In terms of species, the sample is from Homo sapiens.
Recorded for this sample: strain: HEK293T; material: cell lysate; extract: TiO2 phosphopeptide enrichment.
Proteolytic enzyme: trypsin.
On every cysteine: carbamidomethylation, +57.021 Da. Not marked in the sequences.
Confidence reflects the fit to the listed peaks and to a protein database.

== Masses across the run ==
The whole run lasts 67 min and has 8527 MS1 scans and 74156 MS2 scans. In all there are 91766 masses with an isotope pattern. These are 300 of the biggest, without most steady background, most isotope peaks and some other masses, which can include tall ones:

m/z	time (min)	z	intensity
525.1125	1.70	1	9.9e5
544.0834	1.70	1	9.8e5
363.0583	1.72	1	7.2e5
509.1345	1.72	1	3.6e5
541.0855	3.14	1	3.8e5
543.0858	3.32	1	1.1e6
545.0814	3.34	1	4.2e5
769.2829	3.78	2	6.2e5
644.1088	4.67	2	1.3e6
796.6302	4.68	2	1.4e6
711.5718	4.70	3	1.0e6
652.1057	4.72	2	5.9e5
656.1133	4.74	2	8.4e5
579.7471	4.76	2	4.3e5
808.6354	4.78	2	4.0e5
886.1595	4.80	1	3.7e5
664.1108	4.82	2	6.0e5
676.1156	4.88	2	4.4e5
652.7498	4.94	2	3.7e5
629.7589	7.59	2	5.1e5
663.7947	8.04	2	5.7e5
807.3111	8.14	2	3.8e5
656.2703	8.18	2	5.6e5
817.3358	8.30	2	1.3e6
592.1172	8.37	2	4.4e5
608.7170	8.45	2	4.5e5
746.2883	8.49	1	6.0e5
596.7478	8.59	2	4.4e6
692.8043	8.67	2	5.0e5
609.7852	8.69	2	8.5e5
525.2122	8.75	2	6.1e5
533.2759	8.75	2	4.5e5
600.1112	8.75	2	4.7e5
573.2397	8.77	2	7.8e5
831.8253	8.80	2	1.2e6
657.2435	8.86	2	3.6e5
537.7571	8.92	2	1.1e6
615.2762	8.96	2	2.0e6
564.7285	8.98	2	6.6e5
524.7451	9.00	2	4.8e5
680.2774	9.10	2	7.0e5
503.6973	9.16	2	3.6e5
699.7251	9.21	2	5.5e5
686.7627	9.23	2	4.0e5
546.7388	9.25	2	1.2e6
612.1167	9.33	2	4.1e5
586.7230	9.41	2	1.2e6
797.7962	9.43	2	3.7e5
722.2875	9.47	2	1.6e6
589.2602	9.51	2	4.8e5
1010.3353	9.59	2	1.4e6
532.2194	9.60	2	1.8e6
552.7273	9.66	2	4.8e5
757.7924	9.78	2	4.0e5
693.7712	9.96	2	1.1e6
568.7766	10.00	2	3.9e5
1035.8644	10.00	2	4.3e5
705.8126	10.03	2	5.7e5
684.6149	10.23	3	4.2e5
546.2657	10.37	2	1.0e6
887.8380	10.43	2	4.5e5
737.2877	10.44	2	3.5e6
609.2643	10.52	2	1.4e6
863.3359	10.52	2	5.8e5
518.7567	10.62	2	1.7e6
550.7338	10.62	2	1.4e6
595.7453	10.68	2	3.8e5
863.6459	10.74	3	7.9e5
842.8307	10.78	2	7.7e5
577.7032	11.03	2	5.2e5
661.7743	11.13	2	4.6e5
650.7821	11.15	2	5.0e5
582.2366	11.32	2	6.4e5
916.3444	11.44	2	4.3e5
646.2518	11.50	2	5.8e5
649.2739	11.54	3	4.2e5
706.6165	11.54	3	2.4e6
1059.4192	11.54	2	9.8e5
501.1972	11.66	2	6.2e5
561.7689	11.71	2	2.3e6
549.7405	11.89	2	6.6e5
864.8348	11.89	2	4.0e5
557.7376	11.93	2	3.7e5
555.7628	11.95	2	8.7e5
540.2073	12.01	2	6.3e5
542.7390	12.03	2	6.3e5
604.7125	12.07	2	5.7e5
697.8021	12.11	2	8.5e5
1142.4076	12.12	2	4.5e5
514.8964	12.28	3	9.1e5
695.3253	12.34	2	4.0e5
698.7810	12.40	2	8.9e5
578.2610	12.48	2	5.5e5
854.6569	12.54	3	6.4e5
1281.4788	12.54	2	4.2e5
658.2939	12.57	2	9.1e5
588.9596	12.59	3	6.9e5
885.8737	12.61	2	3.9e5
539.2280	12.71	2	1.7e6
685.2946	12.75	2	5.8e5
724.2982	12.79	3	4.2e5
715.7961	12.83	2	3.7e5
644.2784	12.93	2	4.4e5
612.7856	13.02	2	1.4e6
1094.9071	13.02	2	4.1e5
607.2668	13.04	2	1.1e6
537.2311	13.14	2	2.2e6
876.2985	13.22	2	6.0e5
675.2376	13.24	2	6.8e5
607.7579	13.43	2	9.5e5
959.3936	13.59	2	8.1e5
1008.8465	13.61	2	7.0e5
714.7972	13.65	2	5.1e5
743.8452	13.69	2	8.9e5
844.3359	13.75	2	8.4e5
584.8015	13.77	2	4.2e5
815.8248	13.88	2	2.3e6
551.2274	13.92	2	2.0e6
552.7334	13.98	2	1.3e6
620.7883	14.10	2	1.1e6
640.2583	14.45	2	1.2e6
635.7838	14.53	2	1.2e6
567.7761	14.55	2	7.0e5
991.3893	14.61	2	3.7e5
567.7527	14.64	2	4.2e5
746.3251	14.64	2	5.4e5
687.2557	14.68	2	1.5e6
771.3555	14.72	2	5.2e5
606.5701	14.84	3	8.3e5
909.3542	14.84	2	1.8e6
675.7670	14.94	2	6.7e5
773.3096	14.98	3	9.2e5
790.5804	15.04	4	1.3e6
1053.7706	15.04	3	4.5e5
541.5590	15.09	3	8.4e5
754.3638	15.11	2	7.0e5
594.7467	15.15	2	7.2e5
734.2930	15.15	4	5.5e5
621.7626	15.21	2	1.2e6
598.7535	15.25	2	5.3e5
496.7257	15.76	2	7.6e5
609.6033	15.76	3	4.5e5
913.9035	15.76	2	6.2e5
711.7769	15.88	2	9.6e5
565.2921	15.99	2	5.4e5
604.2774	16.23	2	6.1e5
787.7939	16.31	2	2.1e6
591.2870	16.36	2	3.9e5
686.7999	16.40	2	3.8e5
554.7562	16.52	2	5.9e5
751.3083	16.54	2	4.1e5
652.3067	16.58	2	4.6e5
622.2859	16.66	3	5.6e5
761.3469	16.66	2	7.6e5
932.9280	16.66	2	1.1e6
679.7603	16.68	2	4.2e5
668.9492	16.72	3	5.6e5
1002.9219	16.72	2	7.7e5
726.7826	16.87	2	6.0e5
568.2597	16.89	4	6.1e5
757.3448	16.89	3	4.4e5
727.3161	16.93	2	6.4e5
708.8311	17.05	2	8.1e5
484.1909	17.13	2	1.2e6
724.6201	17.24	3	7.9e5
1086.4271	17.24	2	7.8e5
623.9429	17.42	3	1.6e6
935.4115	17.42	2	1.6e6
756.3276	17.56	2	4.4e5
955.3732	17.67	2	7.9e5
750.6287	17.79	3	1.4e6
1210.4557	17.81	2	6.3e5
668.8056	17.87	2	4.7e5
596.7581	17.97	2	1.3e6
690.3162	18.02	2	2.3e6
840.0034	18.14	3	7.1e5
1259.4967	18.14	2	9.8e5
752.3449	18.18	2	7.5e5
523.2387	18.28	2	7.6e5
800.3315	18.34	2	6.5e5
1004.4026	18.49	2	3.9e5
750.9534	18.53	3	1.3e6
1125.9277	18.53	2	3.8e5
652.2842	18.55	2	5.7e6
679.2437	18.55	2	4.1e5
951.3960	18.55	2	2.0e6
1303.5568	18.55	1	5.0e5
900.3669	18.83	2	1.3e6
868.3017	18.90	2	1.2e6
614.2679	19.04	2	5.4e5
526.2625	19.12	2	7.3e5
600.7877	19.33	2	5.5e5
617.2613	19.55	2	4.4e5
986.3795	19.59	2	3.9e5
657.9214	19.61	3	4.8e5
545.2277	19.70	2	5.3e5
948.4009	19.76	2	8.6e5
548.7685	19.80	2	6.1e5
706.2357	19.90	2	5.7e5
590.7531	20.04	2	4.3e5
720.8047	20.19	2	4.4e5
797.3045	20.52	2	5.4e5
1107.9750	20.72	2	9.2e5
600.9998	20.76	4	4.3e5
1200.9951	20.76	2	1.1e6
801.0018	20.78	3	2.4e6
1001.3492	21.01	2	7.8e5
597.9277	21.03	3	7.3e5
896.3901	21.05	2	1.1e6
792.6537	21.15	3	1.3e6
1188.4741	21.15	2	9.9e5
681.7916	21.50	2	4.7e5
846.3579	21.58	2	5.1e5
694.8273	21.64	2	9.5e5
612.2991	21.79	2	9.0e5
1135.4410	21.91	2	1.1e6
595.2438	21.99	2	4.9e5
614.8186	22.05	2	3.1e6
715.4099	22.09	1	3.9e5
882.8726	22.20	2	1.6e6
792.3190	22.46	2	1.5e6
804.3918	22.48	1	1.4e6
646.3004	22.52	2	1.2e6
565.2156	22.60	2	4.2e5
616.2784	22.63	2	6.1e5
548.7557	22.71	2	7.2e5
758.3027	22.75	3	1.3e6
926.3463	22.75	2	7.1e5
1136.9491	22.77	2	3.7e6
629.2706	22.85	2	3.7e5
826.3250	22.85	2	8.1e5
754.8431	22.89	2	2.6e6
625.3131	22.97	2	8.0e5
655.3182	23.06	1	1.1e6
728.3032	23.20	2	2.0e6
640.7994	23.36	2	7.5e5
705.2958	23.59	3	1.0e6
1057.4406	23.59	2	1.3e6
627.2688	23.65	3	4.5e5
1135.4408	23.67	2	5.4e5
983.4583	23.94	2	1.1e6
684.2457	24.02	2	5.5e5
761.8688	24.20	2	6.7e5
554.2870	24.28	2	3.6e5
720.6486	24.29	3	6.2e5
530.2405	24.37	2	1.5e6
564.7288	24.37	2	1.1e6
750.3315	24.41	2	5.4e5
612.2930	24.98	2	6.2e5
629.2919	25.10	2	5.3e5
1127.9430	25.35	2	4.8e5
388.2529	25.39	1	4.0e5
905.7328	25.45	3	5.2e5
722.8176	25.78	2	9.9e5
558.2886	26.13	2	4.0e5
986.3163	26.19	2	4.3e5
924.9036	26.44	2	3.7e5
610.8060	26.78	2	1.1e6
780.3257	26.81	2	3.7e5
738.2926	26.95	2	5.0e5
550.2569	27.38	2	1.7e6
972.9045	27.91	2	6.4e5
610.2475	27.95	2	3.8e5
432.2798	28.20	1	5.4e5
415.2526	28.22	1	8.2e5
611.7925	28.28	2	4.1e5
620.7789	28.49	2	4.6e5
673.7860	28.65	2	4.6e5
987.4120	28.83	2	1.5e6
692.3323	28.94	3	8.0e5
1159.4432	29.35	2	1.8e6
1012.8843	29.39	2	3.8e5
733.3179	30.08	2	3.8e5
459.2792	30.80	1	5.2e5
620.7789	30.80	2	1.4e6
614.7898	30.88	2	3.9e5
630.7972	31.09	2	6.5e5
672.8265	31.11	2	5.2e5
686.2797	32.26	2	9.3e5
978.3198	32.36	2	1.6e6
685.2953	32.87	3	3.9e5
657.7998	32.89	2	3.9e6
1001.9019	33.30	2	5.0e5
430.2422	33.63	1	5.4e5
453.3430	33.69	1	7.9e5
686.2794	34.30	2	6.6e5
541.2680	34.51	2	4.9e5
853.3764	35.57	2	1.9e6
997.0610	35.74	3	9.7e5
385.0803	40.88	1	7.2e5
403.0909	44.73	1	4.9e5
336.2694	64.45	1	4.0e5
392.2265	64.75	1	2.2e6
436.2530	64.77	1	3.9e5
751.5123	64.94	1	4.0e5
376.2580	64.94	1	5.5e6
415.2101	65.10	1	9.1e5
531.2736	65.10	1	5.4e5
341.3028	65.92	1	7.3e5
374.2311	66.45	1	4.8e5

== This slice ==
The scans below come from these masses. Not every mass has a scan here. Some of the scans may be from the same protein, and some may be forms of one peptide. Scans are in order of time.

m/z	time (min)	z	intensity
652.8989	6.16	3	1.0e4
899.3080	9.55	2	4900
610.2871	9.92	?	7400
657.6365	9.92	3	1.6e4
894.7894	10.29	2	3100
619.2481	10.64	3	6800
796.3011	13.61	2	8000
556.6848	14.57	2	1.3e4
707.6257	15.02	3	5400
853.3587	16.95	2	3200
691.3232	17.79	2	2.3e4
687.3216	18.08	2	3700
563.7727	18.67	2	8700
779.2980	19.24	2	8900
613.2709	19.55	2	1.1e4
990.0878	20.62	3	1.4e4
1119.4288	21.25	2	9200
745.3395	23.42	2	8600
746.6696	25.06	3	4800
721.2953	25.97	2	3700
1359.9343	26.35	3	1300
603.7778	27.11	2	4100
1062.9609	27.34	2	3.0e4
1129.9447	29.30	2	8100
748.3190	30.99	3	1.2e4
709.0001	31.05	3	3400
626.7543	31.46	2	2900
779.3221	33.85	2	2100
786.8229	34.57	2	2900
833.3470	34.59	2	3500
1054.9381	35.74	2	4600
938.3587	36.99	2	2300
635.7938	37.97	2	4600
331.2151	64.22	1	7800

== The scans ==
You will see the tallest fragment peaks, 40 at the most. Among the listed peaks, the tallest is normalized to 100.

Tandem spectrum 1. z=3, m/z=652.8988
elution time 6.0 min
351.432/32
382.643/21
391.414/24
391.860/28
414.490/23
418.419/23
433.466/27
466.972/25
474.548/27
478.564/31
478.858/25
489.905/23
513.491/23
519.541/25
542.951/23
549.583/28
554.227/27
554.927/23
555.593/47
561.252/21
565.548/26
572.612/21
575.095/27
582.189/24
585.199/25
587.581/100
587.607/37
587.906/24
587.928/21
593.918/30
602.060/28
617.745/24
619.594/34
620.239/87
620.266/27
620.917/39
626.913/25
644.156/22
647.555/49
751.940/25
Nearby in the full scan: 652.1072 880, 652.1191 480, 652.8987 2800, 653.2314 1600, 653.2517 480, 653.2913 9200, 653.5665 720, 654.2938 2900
Matched peaks: -
Sequence: none found

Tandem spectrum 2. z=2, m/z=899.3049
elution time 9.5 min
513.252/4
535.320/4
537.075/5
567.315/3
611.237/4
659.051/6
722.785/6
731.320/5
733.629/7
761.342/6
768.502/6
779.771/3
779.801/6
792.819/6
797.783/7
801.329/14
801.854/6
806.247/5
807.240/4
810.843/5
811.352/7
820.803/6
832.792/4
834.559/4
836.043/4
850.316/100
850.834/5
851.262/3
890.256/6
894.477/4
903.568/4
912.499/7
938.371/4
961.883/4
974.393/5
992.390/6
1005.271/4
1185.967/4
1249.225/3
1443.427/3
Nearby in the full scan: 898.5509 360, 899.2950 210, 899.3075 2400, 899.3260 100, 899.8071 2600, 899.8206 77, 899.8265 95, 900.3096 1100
Matched peaks: 567.315 y4, 992.390 y7, 974.393 y7-H2O, 850.316 precursor-H3PO4++
Sequence: ARES[+79.9663]S[+79.9663]DS[+79.9663]EEEYKK, 25% or ARES[+79.9663]S[+79.9663]DSEEEY[+79.9663]KK, 10% or ARESS[+79.9663]DS[+79.9663]EEEY[+79.9663]KK, 5%
The doubt is over which residue is modified.
Protein: Histone-lysine N-methyltransferase SETD2 (SETD2, Q9BYW2), if the peptide is right

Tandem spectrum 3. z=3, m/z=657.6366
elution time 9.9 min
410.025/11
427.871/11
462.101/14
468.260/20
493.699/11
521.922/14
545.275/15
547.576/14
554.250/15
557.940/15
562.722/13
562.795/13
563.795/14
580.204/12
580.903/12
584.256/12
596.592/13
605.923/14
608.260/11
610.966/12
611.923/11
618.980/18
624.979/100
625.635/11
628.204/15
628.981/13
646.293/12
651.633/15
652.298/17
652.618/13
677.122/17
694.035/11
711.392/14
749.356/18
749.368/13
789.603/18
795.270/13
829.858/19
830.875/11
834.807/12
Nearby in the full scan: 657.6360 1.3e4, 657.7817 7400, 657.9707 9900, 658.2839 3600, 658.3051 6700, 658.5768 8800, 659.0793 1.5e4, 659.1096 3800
Matched peaks: 468.260 y4, 562.795 y10++, 646.293 y11++, 829.858 y14++, 749.356 b7-H3PO4, 624.979 precursor-H3PO4+++, 651.633 precursor-H2O+++
Sequence: ALQHTES[+79.9663]PSETNKPHSK, 75% or ALQHTESPS[+79.9663]ETNKPHSK, 5% or ALQHTESPSET[+79.9663]NKPHSK, 5%
The doubt is over which residue is modified.
Protein: E3 ubiquitin-protein ligase TRIP12 (TRIP12, Q14669)

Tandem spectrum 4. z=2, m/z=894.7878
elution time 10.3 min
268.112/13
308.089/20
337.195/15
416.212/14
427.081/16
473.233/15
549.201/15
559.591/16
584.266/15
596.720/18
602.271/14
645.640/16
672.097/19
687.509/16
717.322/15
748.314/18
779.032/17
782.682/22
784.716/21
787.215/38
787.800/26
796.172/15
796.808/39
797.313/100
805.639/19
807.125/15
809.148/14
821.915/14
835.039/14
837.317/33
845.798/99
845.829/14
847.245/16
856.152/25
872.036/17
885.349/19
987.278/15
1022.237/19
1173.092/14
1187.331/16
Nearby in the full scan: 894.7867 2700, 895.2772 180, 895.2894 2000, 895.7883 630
Matched peaks: 416.212 y4, 473.233 y5, 602.271 y6, 787.215 y13++, 584.266 y6-H2O, 549.201 b5-H3PO4, 796.172 b6-H2O, 845.798 precursor-H3PO4++
Sequence: SKPS[+79.9663]S[+79.9663]S[+79.9663]EEDEGPGDK, 45% or S[+79.9663]KPSS[+79.9663]S[+79.9663]EEDEGPGDK, 10% or S[+79.9663]KPS[+79.9663]SS[+79.9663]EEDEGPGDK, 10% or S[+79.9663]KPS[+79.9663]S[+79.9663]SEEDEGPGDK, 5%
The doubt is over which residue is modified.
Protein: DNA repair protein complementing XP-C cells (XPC, Q01831), if the peptide is right

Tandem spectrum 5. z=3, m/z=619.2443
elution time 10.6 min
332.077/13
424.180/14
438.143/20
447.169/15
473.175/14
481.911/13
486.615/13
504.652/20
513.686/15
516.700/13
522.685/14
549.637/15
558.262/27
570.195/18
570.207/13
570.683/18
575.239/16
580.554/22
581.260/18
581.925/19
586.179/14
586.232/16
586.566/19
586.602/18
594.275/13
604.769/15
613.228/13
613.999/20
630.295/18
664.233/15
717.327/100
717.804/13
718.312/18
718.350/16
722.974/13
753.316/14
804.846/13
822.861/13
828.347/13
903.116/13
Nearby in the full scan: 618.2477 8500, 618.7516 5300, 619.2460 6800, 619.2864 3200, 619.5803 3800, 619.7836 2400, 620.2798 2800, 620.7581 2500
Matched peaks: 630.295 y6, 717.327 y7, 558.262 y11++
Sequence: NS[+79.9663]SDQEGNNISSSSGHR, 30% or NSS[+79.9663]DQEGNNISSSSGHR, 30%
The doubt is over which residue is modified.
Protein: MAX gene-associated protein (MGA, Q8IWI9), if the peptide is right

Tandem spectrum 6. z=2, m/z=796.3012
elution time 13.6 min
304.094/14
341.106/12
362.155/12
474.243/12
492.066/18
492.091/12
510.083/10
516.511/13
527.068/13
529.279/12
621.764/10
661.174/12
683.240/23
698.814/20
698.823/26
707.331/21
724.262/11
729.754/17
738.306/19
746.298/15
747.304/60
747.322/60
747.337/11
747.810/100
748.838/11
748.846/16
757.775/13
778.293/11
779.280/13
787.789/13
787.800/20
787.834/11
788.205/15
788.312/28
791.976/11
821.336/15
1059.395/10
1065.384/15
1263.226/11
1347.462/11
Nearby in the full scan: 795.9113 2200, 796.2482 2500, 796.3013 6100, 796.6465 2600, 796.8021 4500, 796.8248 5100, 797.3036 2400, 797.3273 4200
Matched peaks: 821.336 y7, 529.279 y5-H3PO4, 747.304 precursor-H3PO4++, 787.789 precursor-NH3++, 747.810 precursor-H3PO4++ 13C
Sequence: AGGSPASY[+79.9663]HGSTS[+79.9663]PR, 35% or AGGSPASY[+79.9663]HGS[+79.9663]TSPR, 10%
The doubt is over which residue is modified.
Protein: Isoform 2 of Epsin-2 (EPN2, O95208-2) (or a close relative), if the peptide is right

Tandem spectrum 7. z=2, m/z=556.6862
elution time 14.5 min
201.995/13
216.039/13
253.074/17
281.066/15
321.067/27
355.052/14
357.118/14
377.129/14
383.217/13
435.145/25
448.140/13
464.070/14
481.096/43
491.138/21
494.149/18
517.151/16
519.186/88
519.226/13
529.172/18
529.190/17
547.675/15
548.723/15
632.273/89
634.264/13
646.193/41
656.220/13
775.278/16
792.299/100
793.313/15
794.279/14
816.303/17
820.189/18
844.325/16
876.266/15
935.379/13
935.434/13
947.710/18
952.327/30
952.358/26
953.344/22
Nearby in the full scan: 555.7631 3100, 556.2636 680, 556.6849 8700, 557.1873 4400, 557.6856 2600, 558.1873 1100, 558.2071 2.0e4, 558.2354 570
Matched peaks: 519.186 y3, 632.273 y4, 792.299 y5, 952.327 y6, 321.067 b2, 481.096 b3, 775.278 y5-NH3, 547.675 precursor-H2O++, 357.118 internal IY[+79.9663], 517.151 internal CIY[+79.9663], 646.193 internal CIY[+79.9663]E, 216.039 immonium Y(ph)
Sequence: CCCIY[+79.9663]EK, 95%
Protein: E3 ubiquitin-protein ligase PPP1R11 (PPP1R11, O60927)

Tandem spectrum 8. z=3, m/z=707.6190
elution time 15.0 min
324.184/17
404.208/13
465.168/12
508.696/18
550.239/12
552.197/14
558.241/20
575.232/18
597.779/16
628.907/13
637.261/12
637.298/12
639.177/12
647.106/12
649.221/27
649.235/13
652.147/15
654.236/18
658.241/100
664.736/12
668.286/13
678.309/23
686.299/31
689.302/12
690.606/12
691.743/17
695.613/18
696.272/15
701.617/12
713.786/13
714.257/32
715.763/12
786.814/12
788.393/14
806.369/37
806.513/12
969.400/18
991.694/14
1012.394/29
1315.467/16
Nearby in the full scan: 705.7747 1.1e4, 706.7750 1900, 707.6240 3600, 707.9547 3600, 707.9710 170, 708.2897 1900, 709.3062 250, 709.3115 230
Matched peaks: 558.241 y5, 686.299 y7, 465.168 y8++, 552.197 y10++, 1315.467 y12, 658.241 y12++, 1012.394 y18++, 678.309 b6, 806.369 b7, 649.235 y12-H2O++, 701.617 precursor-H2O+++
Sequence: PSTTYQQPDSSY[+79.9663]GACGGHK, 85%
Protein: Histone-lysine N-methyltransferase SETD2 (SETD2, Q9BYW2)

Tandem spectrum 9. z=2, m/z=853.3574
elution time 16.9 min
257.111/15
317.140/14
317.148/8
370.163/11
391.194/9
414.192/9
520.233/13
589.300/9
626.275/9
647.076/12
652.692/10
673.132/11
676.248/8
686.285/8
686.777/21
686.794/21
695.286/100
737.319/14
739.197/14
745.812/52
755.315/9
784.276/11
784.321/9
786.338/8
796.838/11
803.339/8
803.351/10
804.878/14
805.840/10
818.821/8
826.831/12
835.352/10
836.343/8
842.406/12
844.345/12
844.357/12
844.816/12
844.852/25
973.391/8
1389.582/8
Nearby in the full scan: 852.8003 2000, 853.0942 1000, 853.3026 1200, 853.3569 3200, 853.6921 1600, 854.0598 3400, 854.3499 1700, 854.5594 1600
Matched peaks: 391.194 y3, 520.233 y4, 1389.582 y11, 695.286 y11++, 745.812 y12++, 317.148 b3, 414.192 b4, 842.406 b8, 686.285 y11-H2O++, 686.777 y11-NH3++, 844.357 precursor-H2O++, 844.852 precursor-NH3++
Sequence: SQTPNNTVTY[+79.9663]ESER, 55% or SQTPNNTVT[+79.9663]YESER, 20% or SQTPNNT[+79.9663]VTYESER, 15%
The doubt is over which residue is modified.
Protein: E3 ubiquitin-protein ligase RLIM (RLIM, Q9NVW2)

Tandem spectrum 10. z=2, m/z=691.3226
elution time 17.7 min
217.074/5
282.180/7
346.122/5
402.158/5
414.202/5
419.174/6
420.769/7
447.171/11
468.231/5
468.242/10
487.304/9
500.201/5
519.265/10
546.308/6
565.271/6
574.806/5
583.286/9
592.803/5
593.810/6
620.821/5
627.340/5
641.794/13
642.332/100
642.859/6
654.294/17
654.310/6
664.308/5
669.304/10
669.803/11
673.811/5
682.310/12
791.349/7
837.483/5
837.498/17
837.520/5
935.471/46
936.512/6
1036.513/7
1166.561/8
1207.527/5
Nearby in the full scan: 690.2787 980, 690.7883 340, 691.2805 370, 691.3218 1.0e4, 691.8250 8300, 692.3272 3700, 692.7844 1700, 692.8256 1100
Matched peaks: 487.304 y4, 654.294 y5, 935.471 y8, 468.242 y8++, 1036.513 y9, 583.286 y10++, 346.122 b3, 447.171 b4, 1207.527 b11, 837.498 y8-H3PO4, 419.174 a4, 642.332 precursor-H3PO4++, 682.310 precursor-H2O++, 282.180 internal PAI
Sequence: SEETPAIS[+79.9663]PSKR, 90% or SEETPAISPS[+79.9663]KR, 5%
The doubt is over which residue is modified.
Protein: Isoform 2 of Deoxyuridine 5'-triphosphate nucleotidohydrolase, mitochondrial (DUT, P33316-2)

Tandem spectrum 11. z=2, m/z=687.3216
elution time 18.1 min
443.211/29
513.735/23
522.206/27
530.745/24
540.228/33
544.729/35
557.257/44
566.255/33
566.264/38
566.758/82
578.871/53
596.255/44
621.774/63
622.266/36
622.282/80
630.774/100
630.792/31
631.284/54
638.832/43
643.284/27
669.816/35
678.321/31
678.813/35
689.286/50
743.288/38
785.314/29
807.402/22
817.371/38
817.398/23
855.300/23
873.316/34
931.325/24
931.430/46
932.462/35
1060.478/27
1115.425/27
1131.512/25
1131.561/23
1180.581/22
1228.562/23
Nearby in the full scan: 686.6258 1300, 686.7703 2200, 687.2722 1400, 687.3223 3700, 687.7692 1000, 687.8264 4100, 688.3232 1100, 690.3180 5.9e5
Matched peaks: 689.286 y5, 817.398 y6, 931.430 y7, 1060.478 y8, 530.745 y8++, 1131.512 y9, 566.255 y9++, 630.774 y10++, 443.211 b4, 557.257 b5, 522.206 b8++, 621.774 y10-H2O++, 622.266 y10-NH3++, 540.228 b5-NH3, 678.321 precursor-H2O++, 678.813 precursor-NH3++
Sequence: IEAENKY[+79.9663]DAIK, 99%
Protein: Structural maintenance of chromosomes protein 6 (SMC6, Q96SB8)

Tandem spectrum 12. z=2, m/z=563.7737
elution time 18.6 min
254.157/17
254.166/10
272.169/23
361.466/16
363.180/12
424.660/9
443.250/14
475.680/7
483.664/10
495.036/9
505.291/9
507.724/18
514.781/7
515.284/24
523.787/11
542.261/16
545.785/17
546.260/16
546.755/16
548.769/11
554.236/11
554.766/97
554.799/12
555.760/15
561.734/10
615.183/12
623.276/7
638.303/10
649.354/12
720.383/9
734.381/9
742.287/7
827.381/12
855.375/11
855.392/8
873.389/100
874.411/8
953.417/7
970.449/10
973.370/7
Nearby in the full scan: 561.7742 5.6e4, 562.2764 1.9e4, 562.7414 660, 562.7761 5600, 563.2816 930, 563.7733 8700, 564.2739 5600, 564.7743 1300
Matched peaks: 272.169 y2, 873.389 y7, 970.449 y8, 254.157 b2, 742.287 b6, 855.375 b7, 953.417 y8-NH3, 827.381 a7, 514.781 precursor-H3PO4++, 554.766 precursor-H2O++
Sequence: RPSTY[+79.9663]GIPR, 90%
Protein: General transcription factor II-I (GTF2I, P78347)

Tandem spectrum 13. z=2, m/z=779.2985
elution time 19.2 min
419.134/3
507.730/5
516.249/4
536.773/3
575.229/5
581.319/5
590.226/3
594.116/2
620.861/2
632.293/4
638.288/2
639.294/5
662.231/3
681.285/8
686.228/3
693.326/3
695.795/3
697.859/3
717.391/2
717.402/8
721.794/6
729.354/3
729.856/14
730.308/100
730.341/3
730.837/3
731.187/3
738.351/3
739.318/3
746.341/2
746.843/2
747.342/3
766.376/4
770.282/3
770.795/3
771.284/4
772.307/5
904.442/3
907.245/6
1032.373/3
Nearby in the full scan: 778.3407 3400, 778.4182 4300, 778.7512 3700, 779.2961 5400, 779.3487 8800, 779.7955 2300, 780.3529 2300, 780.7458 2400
Matched peaks: 766.376 y6, 516.249 y8++, 638.288 y10++, 695.795 y11++, 907.245 b7, 507.730 y8-NH3++, 730.308 precursor-H3PO4++, 770.282 precursor-H2O++, 770.795 precursor-NH3++
Sequence: S[+79.9663]DEDQHDAYLER, 45%
Protein: FACT complex subunit SSRP1 (SSRP1, Q08945), if the peptide is right

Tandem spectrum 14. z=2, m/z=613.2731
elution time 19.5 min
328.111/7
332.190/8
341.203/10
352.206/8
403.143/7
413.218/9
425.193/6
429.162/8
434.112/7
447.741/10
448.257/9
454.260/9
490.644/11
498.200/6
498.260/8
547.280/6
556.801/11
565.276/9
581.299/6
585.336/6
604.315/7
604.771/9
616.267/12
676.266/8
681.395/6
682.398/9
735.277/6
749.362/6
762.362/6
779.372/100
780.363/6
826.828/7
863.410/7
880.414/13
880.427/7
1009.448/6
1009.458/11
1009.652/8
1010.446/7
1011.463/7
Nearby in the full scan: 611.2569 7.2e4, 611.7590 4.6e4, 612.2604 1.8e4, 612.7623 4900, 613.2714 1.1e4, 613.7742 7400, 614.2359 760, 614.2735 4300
Relative to scan 10, this peptide measures about 156.10 Da lighter. Moved by the same mass: that scan's y5 to 498.200 (y4 here), y8 to 779.372 (y7 here), y9 to 880.414 (y8 here).
Matched peaks: 498.200 y4, 779.372 y7, 880.414 y8, 1009.458 y9, 681.395 y7-H3PO4, 341.203 y7-H3PO4++, 328.111 b3-H2O, 429.162 b4-H2O
Sequence: SEETPAIS[+79.9663]PSK, 60% or SEETPAISPS[+79.9663]K, 20%
The doubt is over which residue is modified.
Protein: Isoform 2 of Deoxyuridine 5'-triphosphate nucleotidohydrolase, mitochondrial (DUT, P33316-2), if the peptide is right

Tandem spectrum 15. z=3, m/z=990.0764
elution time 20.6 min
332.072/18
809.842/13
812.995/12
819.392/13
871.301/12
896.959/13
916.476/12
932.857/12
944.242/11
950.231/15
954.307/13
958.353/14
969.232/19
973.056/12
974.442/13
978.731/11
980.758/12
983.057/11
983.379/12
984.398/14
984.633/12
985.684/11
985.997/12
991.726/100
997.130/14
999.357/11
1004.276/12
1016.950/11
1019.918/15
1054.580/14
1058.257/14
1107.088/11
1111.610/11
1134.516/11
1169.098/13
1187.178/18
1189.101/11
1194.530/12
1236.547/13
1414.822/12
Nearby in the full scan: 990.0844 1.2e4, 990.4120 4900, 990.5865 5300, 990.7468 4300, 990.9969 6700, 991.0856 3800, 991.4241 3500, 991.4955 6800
Matched peaks: 819.392 y8, 984.398 precursor-NH3+++
Sequence: S[+79.9663]EAAAPHTDAGGGLSSDEEEGTSSQAEAAR, 20% or SEAAAPHTDAGGGLSSDEEEGT[+79.9663]SSQAEAAR, 15% or SEAAAPHTDAGGGLSS[+79.9663]DEEEGTSSQAEAAR, 10% or SEAAAPHTDAGGGLS[+79.9663]SDEEEGTSSQAEAAR, 10%
The doubt is over which residue is modified.
Protein: DNA repair protein complementing XP-C cells (XPC, Q01831), if the peptide is right

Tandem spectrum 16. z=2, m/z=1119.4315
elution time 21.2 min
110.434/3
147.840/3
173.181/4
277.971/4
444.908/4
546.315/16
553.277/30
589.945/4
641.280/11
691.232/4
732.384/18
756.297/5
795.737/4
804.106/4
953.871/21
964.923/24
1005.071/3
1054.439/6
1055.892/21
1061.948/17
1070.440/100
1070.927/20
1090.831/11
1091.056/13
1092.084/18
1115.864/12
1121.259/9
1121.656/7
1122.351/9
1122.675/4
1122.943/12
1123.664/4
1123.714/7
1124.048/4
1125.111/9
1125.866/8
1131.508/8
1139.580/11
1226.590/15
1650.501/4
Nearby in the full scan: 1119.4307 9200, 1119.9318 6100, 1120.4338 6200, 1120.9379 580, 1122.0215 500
Matched peaks: -
Sequence: unknown

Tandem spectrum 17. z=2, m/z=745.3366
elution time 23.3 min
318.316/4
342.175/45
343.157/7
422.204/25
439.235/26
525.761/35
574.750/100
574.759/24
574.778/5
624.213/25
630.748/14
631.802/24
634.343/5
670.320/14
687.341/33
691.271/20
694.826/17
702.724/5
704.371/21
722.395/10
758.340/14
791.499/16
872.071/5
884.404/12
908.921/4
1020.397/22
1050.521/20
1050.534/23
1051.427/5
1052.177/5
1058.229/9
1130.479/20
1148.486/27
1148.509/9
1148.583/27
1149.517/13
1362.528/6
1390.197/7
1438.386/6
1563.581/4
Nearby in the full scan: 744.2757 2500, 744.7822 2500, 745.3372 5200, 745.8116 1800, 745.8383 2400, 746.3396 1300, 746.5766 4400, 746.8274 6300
Matched peaks: 1051.427 y10, 1148.509 y11, 574.750 y11++, 342.175 b4, 439.235 b5, 722.395 b8, 670.320 y7-H3PO4, 1050.521 y11-H3PO4, 1130.479 y11-H2O, 525.761 y11-H3PO4++, 422.204 b5-NH3, 704.371 b8-H2O, 1149.517 y11 13C
Sequence: GGNLPPVSPNDS[+79.9663]GAK, 45% or GGNLPPVS[+79.9663]PNDSGAK, 15%
The doubt is over which residue is modified.
Protein: Protein TASOR (TASOR, Q9UK61), if the peptide is right

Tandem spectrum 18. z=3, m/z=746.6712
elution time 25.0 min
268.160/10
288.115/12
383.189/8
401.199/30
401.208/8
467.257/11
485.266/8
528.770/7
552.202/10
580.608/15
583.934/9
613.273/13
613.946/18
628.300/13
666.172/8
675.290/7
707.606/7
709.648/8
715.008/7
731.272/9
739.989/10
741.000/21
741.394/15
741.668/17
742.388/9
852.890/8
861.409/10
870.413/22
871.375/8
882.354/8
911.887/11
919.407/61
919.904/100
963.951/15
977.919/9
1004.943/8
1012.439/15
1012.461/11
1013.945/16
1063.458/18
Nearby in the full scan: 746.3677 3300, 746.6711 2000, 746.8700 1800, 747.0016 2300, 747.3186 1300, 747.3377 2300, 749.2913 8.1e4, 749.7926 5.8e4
Matched peaks: 741.394 y6, 919.407 y17++, 1012.439 y19++, 675.290 y19+++, 401.208 b4, 870.413 y17-H3PO4++, 741.000 precursor-NH3+++, 919.904 y17++ 13C
Sequence: LTADPGGSSETSS[+79.9663]QVLENHTK, 20% or LTADPGGSSETS[+79.9663]SQVLENHTK, 15% or LTADPGGSS[+79.9663]ETSSQVLENHTK, 10% or LTADPGGS[+79.9663]SETSSQVLENHTK, 5%
The doubt is over which residue is modified.
Protein: DNA repair protein complementing XP-C cells (XPC, Q01831), if the peptide is right

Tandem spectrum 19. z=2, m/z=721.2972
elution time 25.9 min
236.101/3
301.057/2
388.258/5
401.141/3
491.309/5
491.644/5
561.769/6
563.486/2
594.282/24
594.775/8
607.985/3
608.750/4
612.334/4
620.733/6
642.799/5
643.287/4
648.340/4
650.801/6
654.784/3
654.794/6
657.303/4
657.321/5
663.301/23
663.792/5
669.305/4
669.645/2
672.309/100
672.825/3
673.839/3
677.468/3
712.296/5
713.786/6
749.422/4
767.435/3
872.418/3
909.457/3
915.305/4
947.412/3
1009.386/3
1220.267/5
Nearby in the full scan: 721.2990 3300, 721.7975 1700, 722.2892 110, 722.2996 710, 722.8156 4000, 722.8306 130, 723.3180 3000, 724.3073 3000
Matched peaks: 388.258 y4, 648.340 y6, 872.418 y8, 594.282 y11++, 672.309 precursor-H3PO4++, 712.296 precursor-H2O++
Sequence: SS[+79.9663]PSMSHMEALGK, 55% or S[+79.9663]SPSMSHMEALGK, 35%
The doubt is over which residue is modified.
Protein: Calmodulin-regulated spectrin-associated protein 3 (CAMSAP3, Q9P1Y5)

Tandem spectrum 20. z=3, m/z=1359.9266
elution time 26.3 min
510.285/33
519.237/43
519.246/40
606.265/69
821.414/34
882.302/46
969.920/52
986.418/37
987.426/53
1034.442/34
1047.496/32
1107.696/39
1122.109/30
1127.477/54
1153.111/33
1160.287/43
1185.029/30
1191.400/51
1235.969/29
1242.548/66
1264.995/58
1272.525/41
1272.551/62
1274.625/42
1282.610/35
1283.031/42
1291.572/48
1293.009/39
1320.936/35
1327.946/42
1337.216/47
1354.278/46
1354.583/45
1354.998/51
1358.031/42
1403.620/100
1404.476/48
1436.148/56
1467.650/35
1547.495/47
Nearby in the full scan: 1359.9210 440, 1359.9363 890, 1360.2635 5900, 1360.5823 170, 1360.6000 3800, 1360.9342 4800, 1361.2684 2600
Matched peaks: 519.237 y4, 606.265 y5, 969.920 y17++, 1403.620 y25++, 1467.650 y26++, 986.418 b9, 1272.551 b12, 1127.477 b11-NH3, 1354.278 precursor-NH3+++
Sequence: NVQQDNSEAGTQPQVQTDAQQTSQS[+79.9663]PPSPELTSEENK, 40% or NVQQDNSEAGTQPQVQTDAQQTSQSPPS[+79.9663]PELTSEENK, 10% or NVQQDNSEAGTQPQVQTDAQQTS[+79.9663]QSPPSPELTSEENK, 5%
The doubt is over which residue is modified.
Protein: Heat shock protein 105 kDa (HSPH1, Q92598), if the peptide is right

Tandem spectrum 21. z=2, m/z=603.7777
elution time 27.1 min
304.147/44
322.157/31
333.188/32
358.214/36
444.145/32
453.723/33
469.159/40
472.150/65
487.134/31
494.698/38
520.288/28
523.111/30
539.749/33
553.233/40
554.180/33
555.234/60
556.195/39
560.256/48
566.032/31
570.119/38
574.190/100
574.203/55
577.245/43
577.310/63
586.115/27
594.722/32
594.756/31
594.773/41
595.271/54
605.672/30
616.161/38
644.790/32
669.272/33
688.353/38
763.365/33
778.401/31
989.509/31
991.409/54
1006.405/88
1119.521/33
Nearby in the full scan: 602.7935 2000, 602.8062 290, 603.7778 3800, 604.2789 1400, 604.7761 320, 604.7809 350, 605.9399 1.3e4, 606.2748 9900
Matched peaks: 520.288 y4, 991.409 y7, 1119.521 y8, 560.256 y8++, 574.190 b4, 669.272 b5-H2O, 594.773 precursor-H2O++, 595.271 precursor-NH3++, 358.214 internal ILM, 472.150 internal Y[+79.9663]DI
Sequence: SKY[+79.9663]DILMEK, 98%
Protein: General transcription factor 3C polypeptide 1 (GTF3C1, Q12789)

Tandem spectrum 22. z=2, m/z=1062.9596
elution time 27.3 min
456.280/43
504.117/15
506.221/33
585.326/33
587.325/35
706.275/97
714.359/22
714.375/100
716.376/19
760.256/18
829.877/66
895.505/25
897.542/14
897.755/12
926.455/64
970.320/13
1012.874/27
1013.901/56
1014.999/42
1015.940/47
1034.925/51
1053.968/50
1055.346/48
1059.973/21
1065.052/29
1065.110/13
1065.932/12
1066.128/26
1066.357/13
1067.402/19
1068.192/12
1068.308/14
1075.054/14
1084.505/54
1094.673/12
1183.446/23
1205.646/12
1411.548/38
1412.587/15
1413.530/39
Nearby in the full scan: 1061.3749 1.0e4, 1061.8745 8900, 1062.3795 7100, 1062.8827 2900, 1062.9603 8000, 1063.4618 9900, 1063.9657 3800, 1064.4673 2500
Matched peaks: 1411.548 y12, 706.275 y12++, 456.280 b4, 585.326 b5, 714.375 b6, 926.455 b8, 1084.505 b10, 1053.968 precursor-H2O++
Sequence: KLDVEEPDSANSSFY[+79.9663]STR, 25% or KLDVEEPDSANSSFYS[+79.9663]TR, 20% or KLDVEEPDSANS[+79.9663]SFYSTR, 20% or KLDVEEPDSANSS[+79.9663]FYSTR, 15%
The doubt is over which residue is modified.
Protein: Nuclear mitotic apparatus protein 1 (NUMA1, Q14980), if the peptide is right

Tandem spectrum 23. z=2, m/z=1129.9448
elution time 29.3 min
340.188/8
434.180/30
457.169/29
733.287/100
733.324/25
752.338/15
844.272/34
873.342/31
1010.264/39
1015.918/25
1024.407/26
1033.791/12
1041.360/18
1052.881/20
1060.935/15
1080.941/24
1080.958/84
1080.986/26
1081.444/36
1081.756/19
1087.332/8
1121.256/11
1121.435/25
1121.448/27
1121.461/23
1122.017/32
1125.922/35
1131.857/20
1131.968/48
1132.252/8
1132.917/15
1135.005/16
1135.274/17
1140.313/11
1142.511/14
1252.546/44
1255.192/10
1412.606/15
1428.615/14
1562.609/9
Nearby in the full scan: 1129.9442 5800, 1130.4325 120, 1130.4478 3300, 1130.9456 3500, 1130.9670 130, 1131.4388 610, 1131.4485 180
Matched peaks: 434.180 y4, 844.272 y8, 733.287 b6, 1252.546 b11, 1428.615 y14-H3PO4, 1080.958 precursor-H3PO4++, 1121.435 precursor-NH3++
Sequence: KNDMDEPPPLDYGS[+79.9663]GEDDGK, 60%
Protein: Chromodomain-helicase-DNA-binding protein 3 (CHD3, Q12873), if the peptide is right

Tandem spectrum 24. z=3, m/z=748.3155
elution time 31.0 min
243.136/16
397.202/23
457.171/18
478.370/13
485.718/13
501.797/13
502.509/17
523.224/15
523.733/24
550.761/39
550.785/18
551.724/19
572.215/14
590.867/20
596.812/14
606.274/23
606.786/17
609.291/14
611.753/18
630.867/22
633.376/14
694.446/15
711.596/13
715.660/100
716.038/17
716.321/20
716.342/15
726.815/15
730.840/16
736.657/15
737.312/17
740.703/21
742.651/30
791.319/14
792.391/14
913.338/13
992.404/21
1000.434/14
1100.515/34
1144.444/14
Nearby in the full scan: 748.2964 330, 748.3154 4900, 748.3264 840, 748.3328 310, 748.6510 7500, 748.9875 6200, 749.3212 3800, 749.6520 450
Matched peaks: 791.319 y6, 1100.515 y9, 550.761 y9++, 913.338 b7, 457.171 b7++, 572.215 b9++, 726.815 b12++, 792.391 y7-H3PO4, 606.274 y10-H2O++, 523.224 b9-H3PO4++, 611.753 b10-H2O++, 715.660 precursor-H3PO4+++, 742.651 precursor-NH3+++
Sequence: SES[+79.9663]PFRETEPLVS[+79.9663]PHQDK, 30% or S[+79.9663]ESPFRETEPLVS[+79.9663]PHQDK, 25%
The doubt is over which residue is modified.
Protein: Histone-lysine N-methyltransferase SETD2 (SETD2, Q9BYW2), if the peptide is right

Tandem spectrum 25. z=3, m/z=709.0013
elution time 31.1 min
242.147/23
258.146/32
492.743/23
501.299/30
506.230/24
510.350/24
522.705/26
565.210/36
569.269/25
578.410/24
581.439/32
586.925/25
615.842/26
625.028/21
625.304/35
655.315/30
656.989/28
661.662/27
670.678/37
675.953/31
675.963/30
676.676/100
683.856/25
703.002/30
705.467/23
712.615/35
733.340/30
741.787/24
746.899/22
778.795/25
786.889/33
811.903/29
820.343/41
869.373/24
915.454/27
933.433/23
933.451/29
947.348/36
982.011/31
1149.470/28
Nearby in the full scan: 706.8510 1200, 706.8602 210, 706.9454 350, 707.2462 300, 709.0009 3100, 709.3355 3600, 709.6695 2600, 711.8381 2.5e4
Matched peaks: 492.743 b9++, 869.373 b16++, 258.146 y2-NH3, 683.856 y13-H3PO4++, 703.002 precursor-H2O+++
Sequence: YPTEGISHVTS[+79.9663]PSSDVIQK, 35% or YPTEGISHVTSPS[+79.9663]SDVIQK, 10% or YPTEGISHVT[+79.9663]SPSSDVIQK, 5%
The doubt is over which residue is modified.
Protein: Centrosomal protein of 85 kDa (CEP85, Q6P2H3), if the peptide is right

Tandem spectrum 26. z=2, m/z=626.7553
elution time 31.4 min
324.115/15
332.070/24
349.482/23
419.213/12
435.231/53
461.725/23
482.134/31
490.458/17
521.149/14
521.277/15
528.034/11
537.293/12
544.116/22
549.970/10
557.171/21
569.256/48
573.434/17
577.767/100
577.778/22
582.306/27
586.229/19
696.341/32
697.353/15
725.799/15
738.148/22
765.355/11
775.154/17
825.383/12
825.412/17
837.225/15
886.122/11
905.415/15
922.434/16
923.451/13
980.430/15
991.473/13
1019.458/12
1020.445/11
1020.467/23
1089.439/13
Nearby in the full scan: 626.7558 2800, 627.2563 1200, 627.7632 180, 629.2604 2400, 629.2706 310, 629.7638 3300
Matched peaks: 435.231 y3, 582.306 y4, 696.341 y5, 825.383 y6, 922.434 y7, 461.725 y7++, 1089.439 y8, 557.171 b4, 905.415 y7-NH3, 991.473 y8-H3PO4, 980.430 b8-H3PO4, 577.767 precursor-H3PO4++
Sequence: YS[+79.9663]PENFPYR, 98%
Protein: Tubulin-specific chaperone cofactor E-like protein (TBCEL, Q5QJ74)

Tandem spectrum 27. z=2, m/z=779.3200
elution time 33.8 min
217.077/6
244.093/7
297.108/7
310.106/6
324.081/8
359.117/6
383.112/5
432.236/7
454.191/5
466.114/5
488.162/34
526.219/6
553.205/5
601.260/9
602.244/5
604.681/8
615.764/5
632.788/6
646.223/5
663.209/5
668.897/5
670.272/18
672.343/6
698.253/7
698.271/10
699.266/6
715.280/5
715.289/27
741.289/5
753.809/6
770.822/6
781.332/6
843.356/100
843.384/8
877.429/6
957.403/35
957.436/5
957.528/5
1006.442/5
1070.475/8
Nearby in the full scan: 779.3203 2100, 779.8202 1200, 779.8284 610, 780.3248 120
Matched peaks: 432.236 y3, 843.356 y6, 957.403 y7, 1070.475 y8, 244.093 b2, 359.117 b3, 488.162 b4, 715.289 b6
Sequence: DQDELNPY[+79.9663]AAWR, 99%
Protein: Mitochondrial import inner membrane translocase subunit TIM44 (TIMM44, O43615)

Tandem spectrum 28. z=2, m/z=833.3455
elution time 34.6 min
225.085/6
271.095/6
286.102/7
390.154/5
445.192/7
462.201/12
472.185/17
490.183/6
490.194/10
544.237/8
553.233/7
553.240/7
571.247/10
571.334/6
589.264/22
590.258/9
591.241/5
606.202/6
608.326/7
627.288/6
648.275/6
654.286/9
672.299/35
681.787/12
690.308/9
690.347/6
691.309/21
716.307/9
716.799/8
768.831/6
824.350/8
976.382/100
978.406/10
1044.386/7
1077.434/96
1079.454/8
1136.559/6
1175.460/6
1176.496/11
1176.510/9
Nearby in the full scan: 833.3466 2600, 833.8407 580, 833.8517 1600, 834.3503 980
Matched peaks: 976.382 y7, 1077.434 y8, 1176.496 y9, 681.787 y10++, 768.831 y12++, 490.194 b4, 589.264 b5, 690.308 b6, 716.307 y11-H2O++, 716.799 y11-NH3++, 286.102 b3-H2O, 472.185 b4-H2O, 571.247 b5-H2O, 672.299 b6-H2O, 462.201 a4, 824.350 precursor-H2O++
Sequence: ESSWVTPESCLY[+79.9663]K, 85%
Protein: Ras GTPase-activating-like protein IQGAP2 (IQGAP2, Q13576)

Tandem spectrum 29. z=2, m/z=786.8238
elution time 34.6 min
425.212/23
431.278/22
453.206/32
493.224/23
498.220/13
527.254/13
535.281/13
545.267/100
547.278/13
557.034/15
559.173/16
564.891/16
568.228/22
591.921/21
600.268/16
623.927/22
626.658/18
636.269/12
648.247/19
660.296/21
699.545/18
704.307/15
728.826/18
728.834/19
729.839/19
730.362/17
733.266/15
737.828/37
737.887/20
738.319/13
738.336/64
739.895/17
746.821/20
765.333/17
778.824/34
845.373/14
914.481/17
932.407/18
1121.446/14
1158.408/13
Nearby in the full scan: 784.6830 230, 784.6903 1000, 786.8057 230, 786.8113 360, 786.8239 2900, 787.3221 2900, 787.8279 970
Matched peaks: 545.267 y4, 453.206 b4, 600.268 b5, 527.254 y4-H2O, 425.212 a4, 737.828 precursor-H3PO4++, 738.336 precursor-H3PO4++ 13C
Sequence: HSDLFSSSS[+79.9663]PWDK, 45% or HSDLFS[+79.9663]SSSPWDK, 20% or HSDLFSS[+79.9663]SSPWDK, 15% or HSDLFSSS[+79.9663]SPWDK, 10%
The doubt is over which residue is modified.
Protein: WASH complex subunit 2A (WASHC2A, Q641Q2) (or a close relative)

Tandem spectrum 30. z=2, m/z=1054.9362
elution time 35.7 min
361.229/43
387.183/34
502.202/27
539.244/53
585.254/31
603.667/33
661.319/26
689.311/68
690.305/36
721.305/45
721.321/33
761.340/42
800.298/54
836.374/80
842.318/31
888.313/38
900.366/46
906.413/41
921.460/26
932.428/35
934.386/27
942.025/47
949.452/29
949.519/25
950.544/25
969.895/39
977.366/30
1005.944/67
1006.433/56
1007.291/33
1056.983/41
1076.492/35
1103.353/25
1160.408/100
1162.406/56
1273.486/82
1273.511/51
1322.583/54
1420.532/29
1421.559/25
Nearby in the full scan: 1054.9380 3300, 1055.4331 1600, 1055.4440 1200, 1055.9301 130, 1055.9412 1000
Matched peaks: 1160.408 y10, 1273.486 y11, 689.311 b7, 836.374 b8, 949.452 b9, 1322.583 y12-H3PO4, 932.428 b9-NH3, 1076.492 b11-NH3, 921.460 a9, 1005.944 precursor-H3PO4++, 387.183 internal SEGI
Sequence: SSQSEGIFLGSES[+79.9663]DEDSVR, 35% or SSQSEGIFLGSESDEDS[+79.9663]VR, 20%
The doubt is over which residue is modified.
Protein: Histone-lysine N-methyltransferase SETD2 (SETD2, Q9BYW2), if the peptide is right

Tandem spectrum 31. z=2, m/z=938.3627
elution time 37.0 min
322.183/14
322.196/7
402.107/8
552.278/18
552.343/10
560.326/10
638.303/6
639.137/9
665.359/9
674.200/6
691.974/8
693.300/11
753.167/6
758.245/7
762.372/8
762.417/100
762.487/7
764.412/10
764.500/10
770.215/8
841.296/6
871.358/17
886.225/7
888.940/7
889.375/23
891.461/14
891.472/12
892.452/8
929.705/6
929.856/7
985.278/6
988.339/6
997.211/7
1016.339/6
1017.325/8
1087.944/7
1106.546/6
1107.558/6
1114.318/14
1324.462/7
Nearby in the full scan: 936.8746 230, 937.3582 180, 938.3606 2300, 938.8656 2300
Matched peaks: 322.183 y2, 552.278 y4, 665.359 y5, 762.417 y6, 891.461 y7, 985.278 b8, 1114.318 b9, 1324.462 b11, 753.167 b6-H2O, 1016.339 b9-H3PO4, 889.375 precursor-H3PO4++, 929.856 precursor-NH3++
Sequence: EEDS[+79.9663]DDDVEPITEFR, 85%
Protein: Methylosome subunit pICln (CLNS1A, P54105)

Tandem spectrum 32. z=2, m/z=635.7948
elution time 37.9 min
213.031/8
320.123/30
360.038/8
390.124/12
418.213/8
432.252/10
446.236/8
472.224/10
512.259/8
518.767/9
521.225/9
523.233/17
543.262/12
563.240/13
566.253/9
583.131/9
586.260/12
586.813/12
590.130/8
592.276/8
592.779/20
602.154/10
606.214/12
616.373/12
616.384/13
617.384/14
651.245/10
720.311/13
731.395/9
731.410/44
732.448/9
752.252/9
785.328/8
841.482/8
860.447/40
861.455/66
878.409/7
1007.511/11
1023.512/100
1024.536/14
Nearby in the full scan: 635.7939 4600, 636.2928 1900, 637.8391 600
Matched peaks: 616.384 y5, 731.410 y6, 860.447 y7, 1023.512 y8, 512.259 y8++, 592.276 y9++
Sequence: SCYEDGWLIK, 99%
Protein: Glycine cleavage system H protein, mitochondrial (GCSH, P23434)

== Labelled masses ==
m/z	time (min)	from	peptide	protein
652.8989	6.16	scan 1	unassigned	-
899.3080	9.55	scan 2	ARES[+79.9663]S[+79.9663]DS[+79.9663]EEEYKK (only a guess)	SETD2, if the peptide is right
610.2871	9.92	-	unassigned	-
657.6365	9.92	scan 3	ALQHTES[+79.9663]PSETNKPHSK (site uncertain)	TRIP12
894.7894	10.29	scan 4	SKPS[+79.9663]S[+79.9663]S[+79.9663]EEDEGPGDK (only a guess)	XPC, if the peptide is right
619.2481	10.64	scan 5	NS[+79.9663]SDQEGNNISSSSGHR (only a guess)	MGA, if the peptide is right
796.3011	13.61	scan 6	AGGSPASY[+79.9663]HGSTS[+79.9663]PR (only a guess)	EPN2 (or a close relative), if the peptide is right
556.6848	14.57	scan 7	CCCIY[+79.9663]EK	PPP1R11
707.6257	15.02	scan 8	PSTTYQQPDSSY[+79.9663]GACGGHK	SETD2
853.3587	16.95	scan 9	SQTPNNTVTY[+79.9663]ESER (site uncertain)	RLIM
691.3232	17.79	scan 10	SEETPAIS[+79.9663]PSKR (site uncertain)	DUT
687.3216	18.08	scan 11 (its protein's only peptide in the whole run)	IEAENKY[+79.9663]DAIK	SMC6 (rests on one peptide)
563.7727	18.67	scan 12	RPSTY[+79.9663]GIPR	GTF2I
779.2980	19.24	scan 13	S[+79.9663]DEDQHDAYLER (only a guess)	SSRP1, if the peptide is right
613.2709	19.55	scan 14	SEETPAIS[+79.9663]PSK (uncertain)	DUT, if the peptide is right
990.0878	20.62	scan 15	S[+79.9663]EAAAPHTDAGGGLSSDEEEGTSSQAEAAR (only a guess)	XPC, if the peptide is right
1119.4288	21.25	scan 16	unassigned	-
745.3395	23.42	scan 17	GGNLPPVSPNDS[+79.9663]GAK (only a guess)	TASOR, if the peptide is right
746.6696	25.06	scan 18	LTADPGGSSETSS[+79.9663]QVLENHTK (only a guess)	XPC, if the peptide is right
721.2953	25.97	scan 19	SS[+79.9663]PSMSHMEALGK (site uncertain)	CAMSAP3
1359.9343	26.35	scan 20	NVQQDNSEAGTQPQVQTDAQQTSQS[+79.9663]PPSPELTSEENK (only a guess)	HSPH1, if the peptide is right
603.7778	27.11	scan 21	SKY[+79.9663]DILMEK	GTF3C1
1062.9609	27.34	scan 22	KLDVEEPDSANSSFY[+79.9663]STR (only a guess)	NUMA1, if the peptide is right
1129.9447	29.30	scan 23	KNDMDEPPPLDYGS[+79.9663]GEDDGK (uncertain)	CHD3, if the peptide is right
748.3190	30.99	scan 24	SES[+79.9663]PFRETEPLVS[+79.9663]PHQDK (only a guess)	SETD2, if the peptide is right
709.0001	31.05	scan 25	YPTEGISHVTS[+79.9663]PSSDVIQK (only a guess)	CEP85, if the peptide is right
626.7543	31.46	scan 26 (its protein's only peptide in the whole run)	YS[+79.9663]PENFPYR	TBCEL (rests on one peptide)
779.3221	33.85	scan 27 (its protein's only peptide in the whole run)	DQDELNPY[+79.9663]AAWR	TIMM44 (rests on one peptide)
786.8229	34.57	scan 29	HSDLFSSSS[+79.9663]PWDK (site uncertain)	WASHC2A (or a close relative)
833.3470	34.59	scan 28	ESSWVTPESCLY[+79.9663]K	IQGAP2
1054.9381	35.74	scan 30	SSQSEGIFLGSES[+79.9663]DEDSVR (only a guess)	SETD2, if the peptide is right
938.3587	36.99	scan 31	EEDS[+79.9663]DDDVEPITEFR	CLNS1A
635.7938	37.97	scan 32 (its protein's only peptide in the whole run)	SCYEDGWLIK	GCSH (rests on one peptide)
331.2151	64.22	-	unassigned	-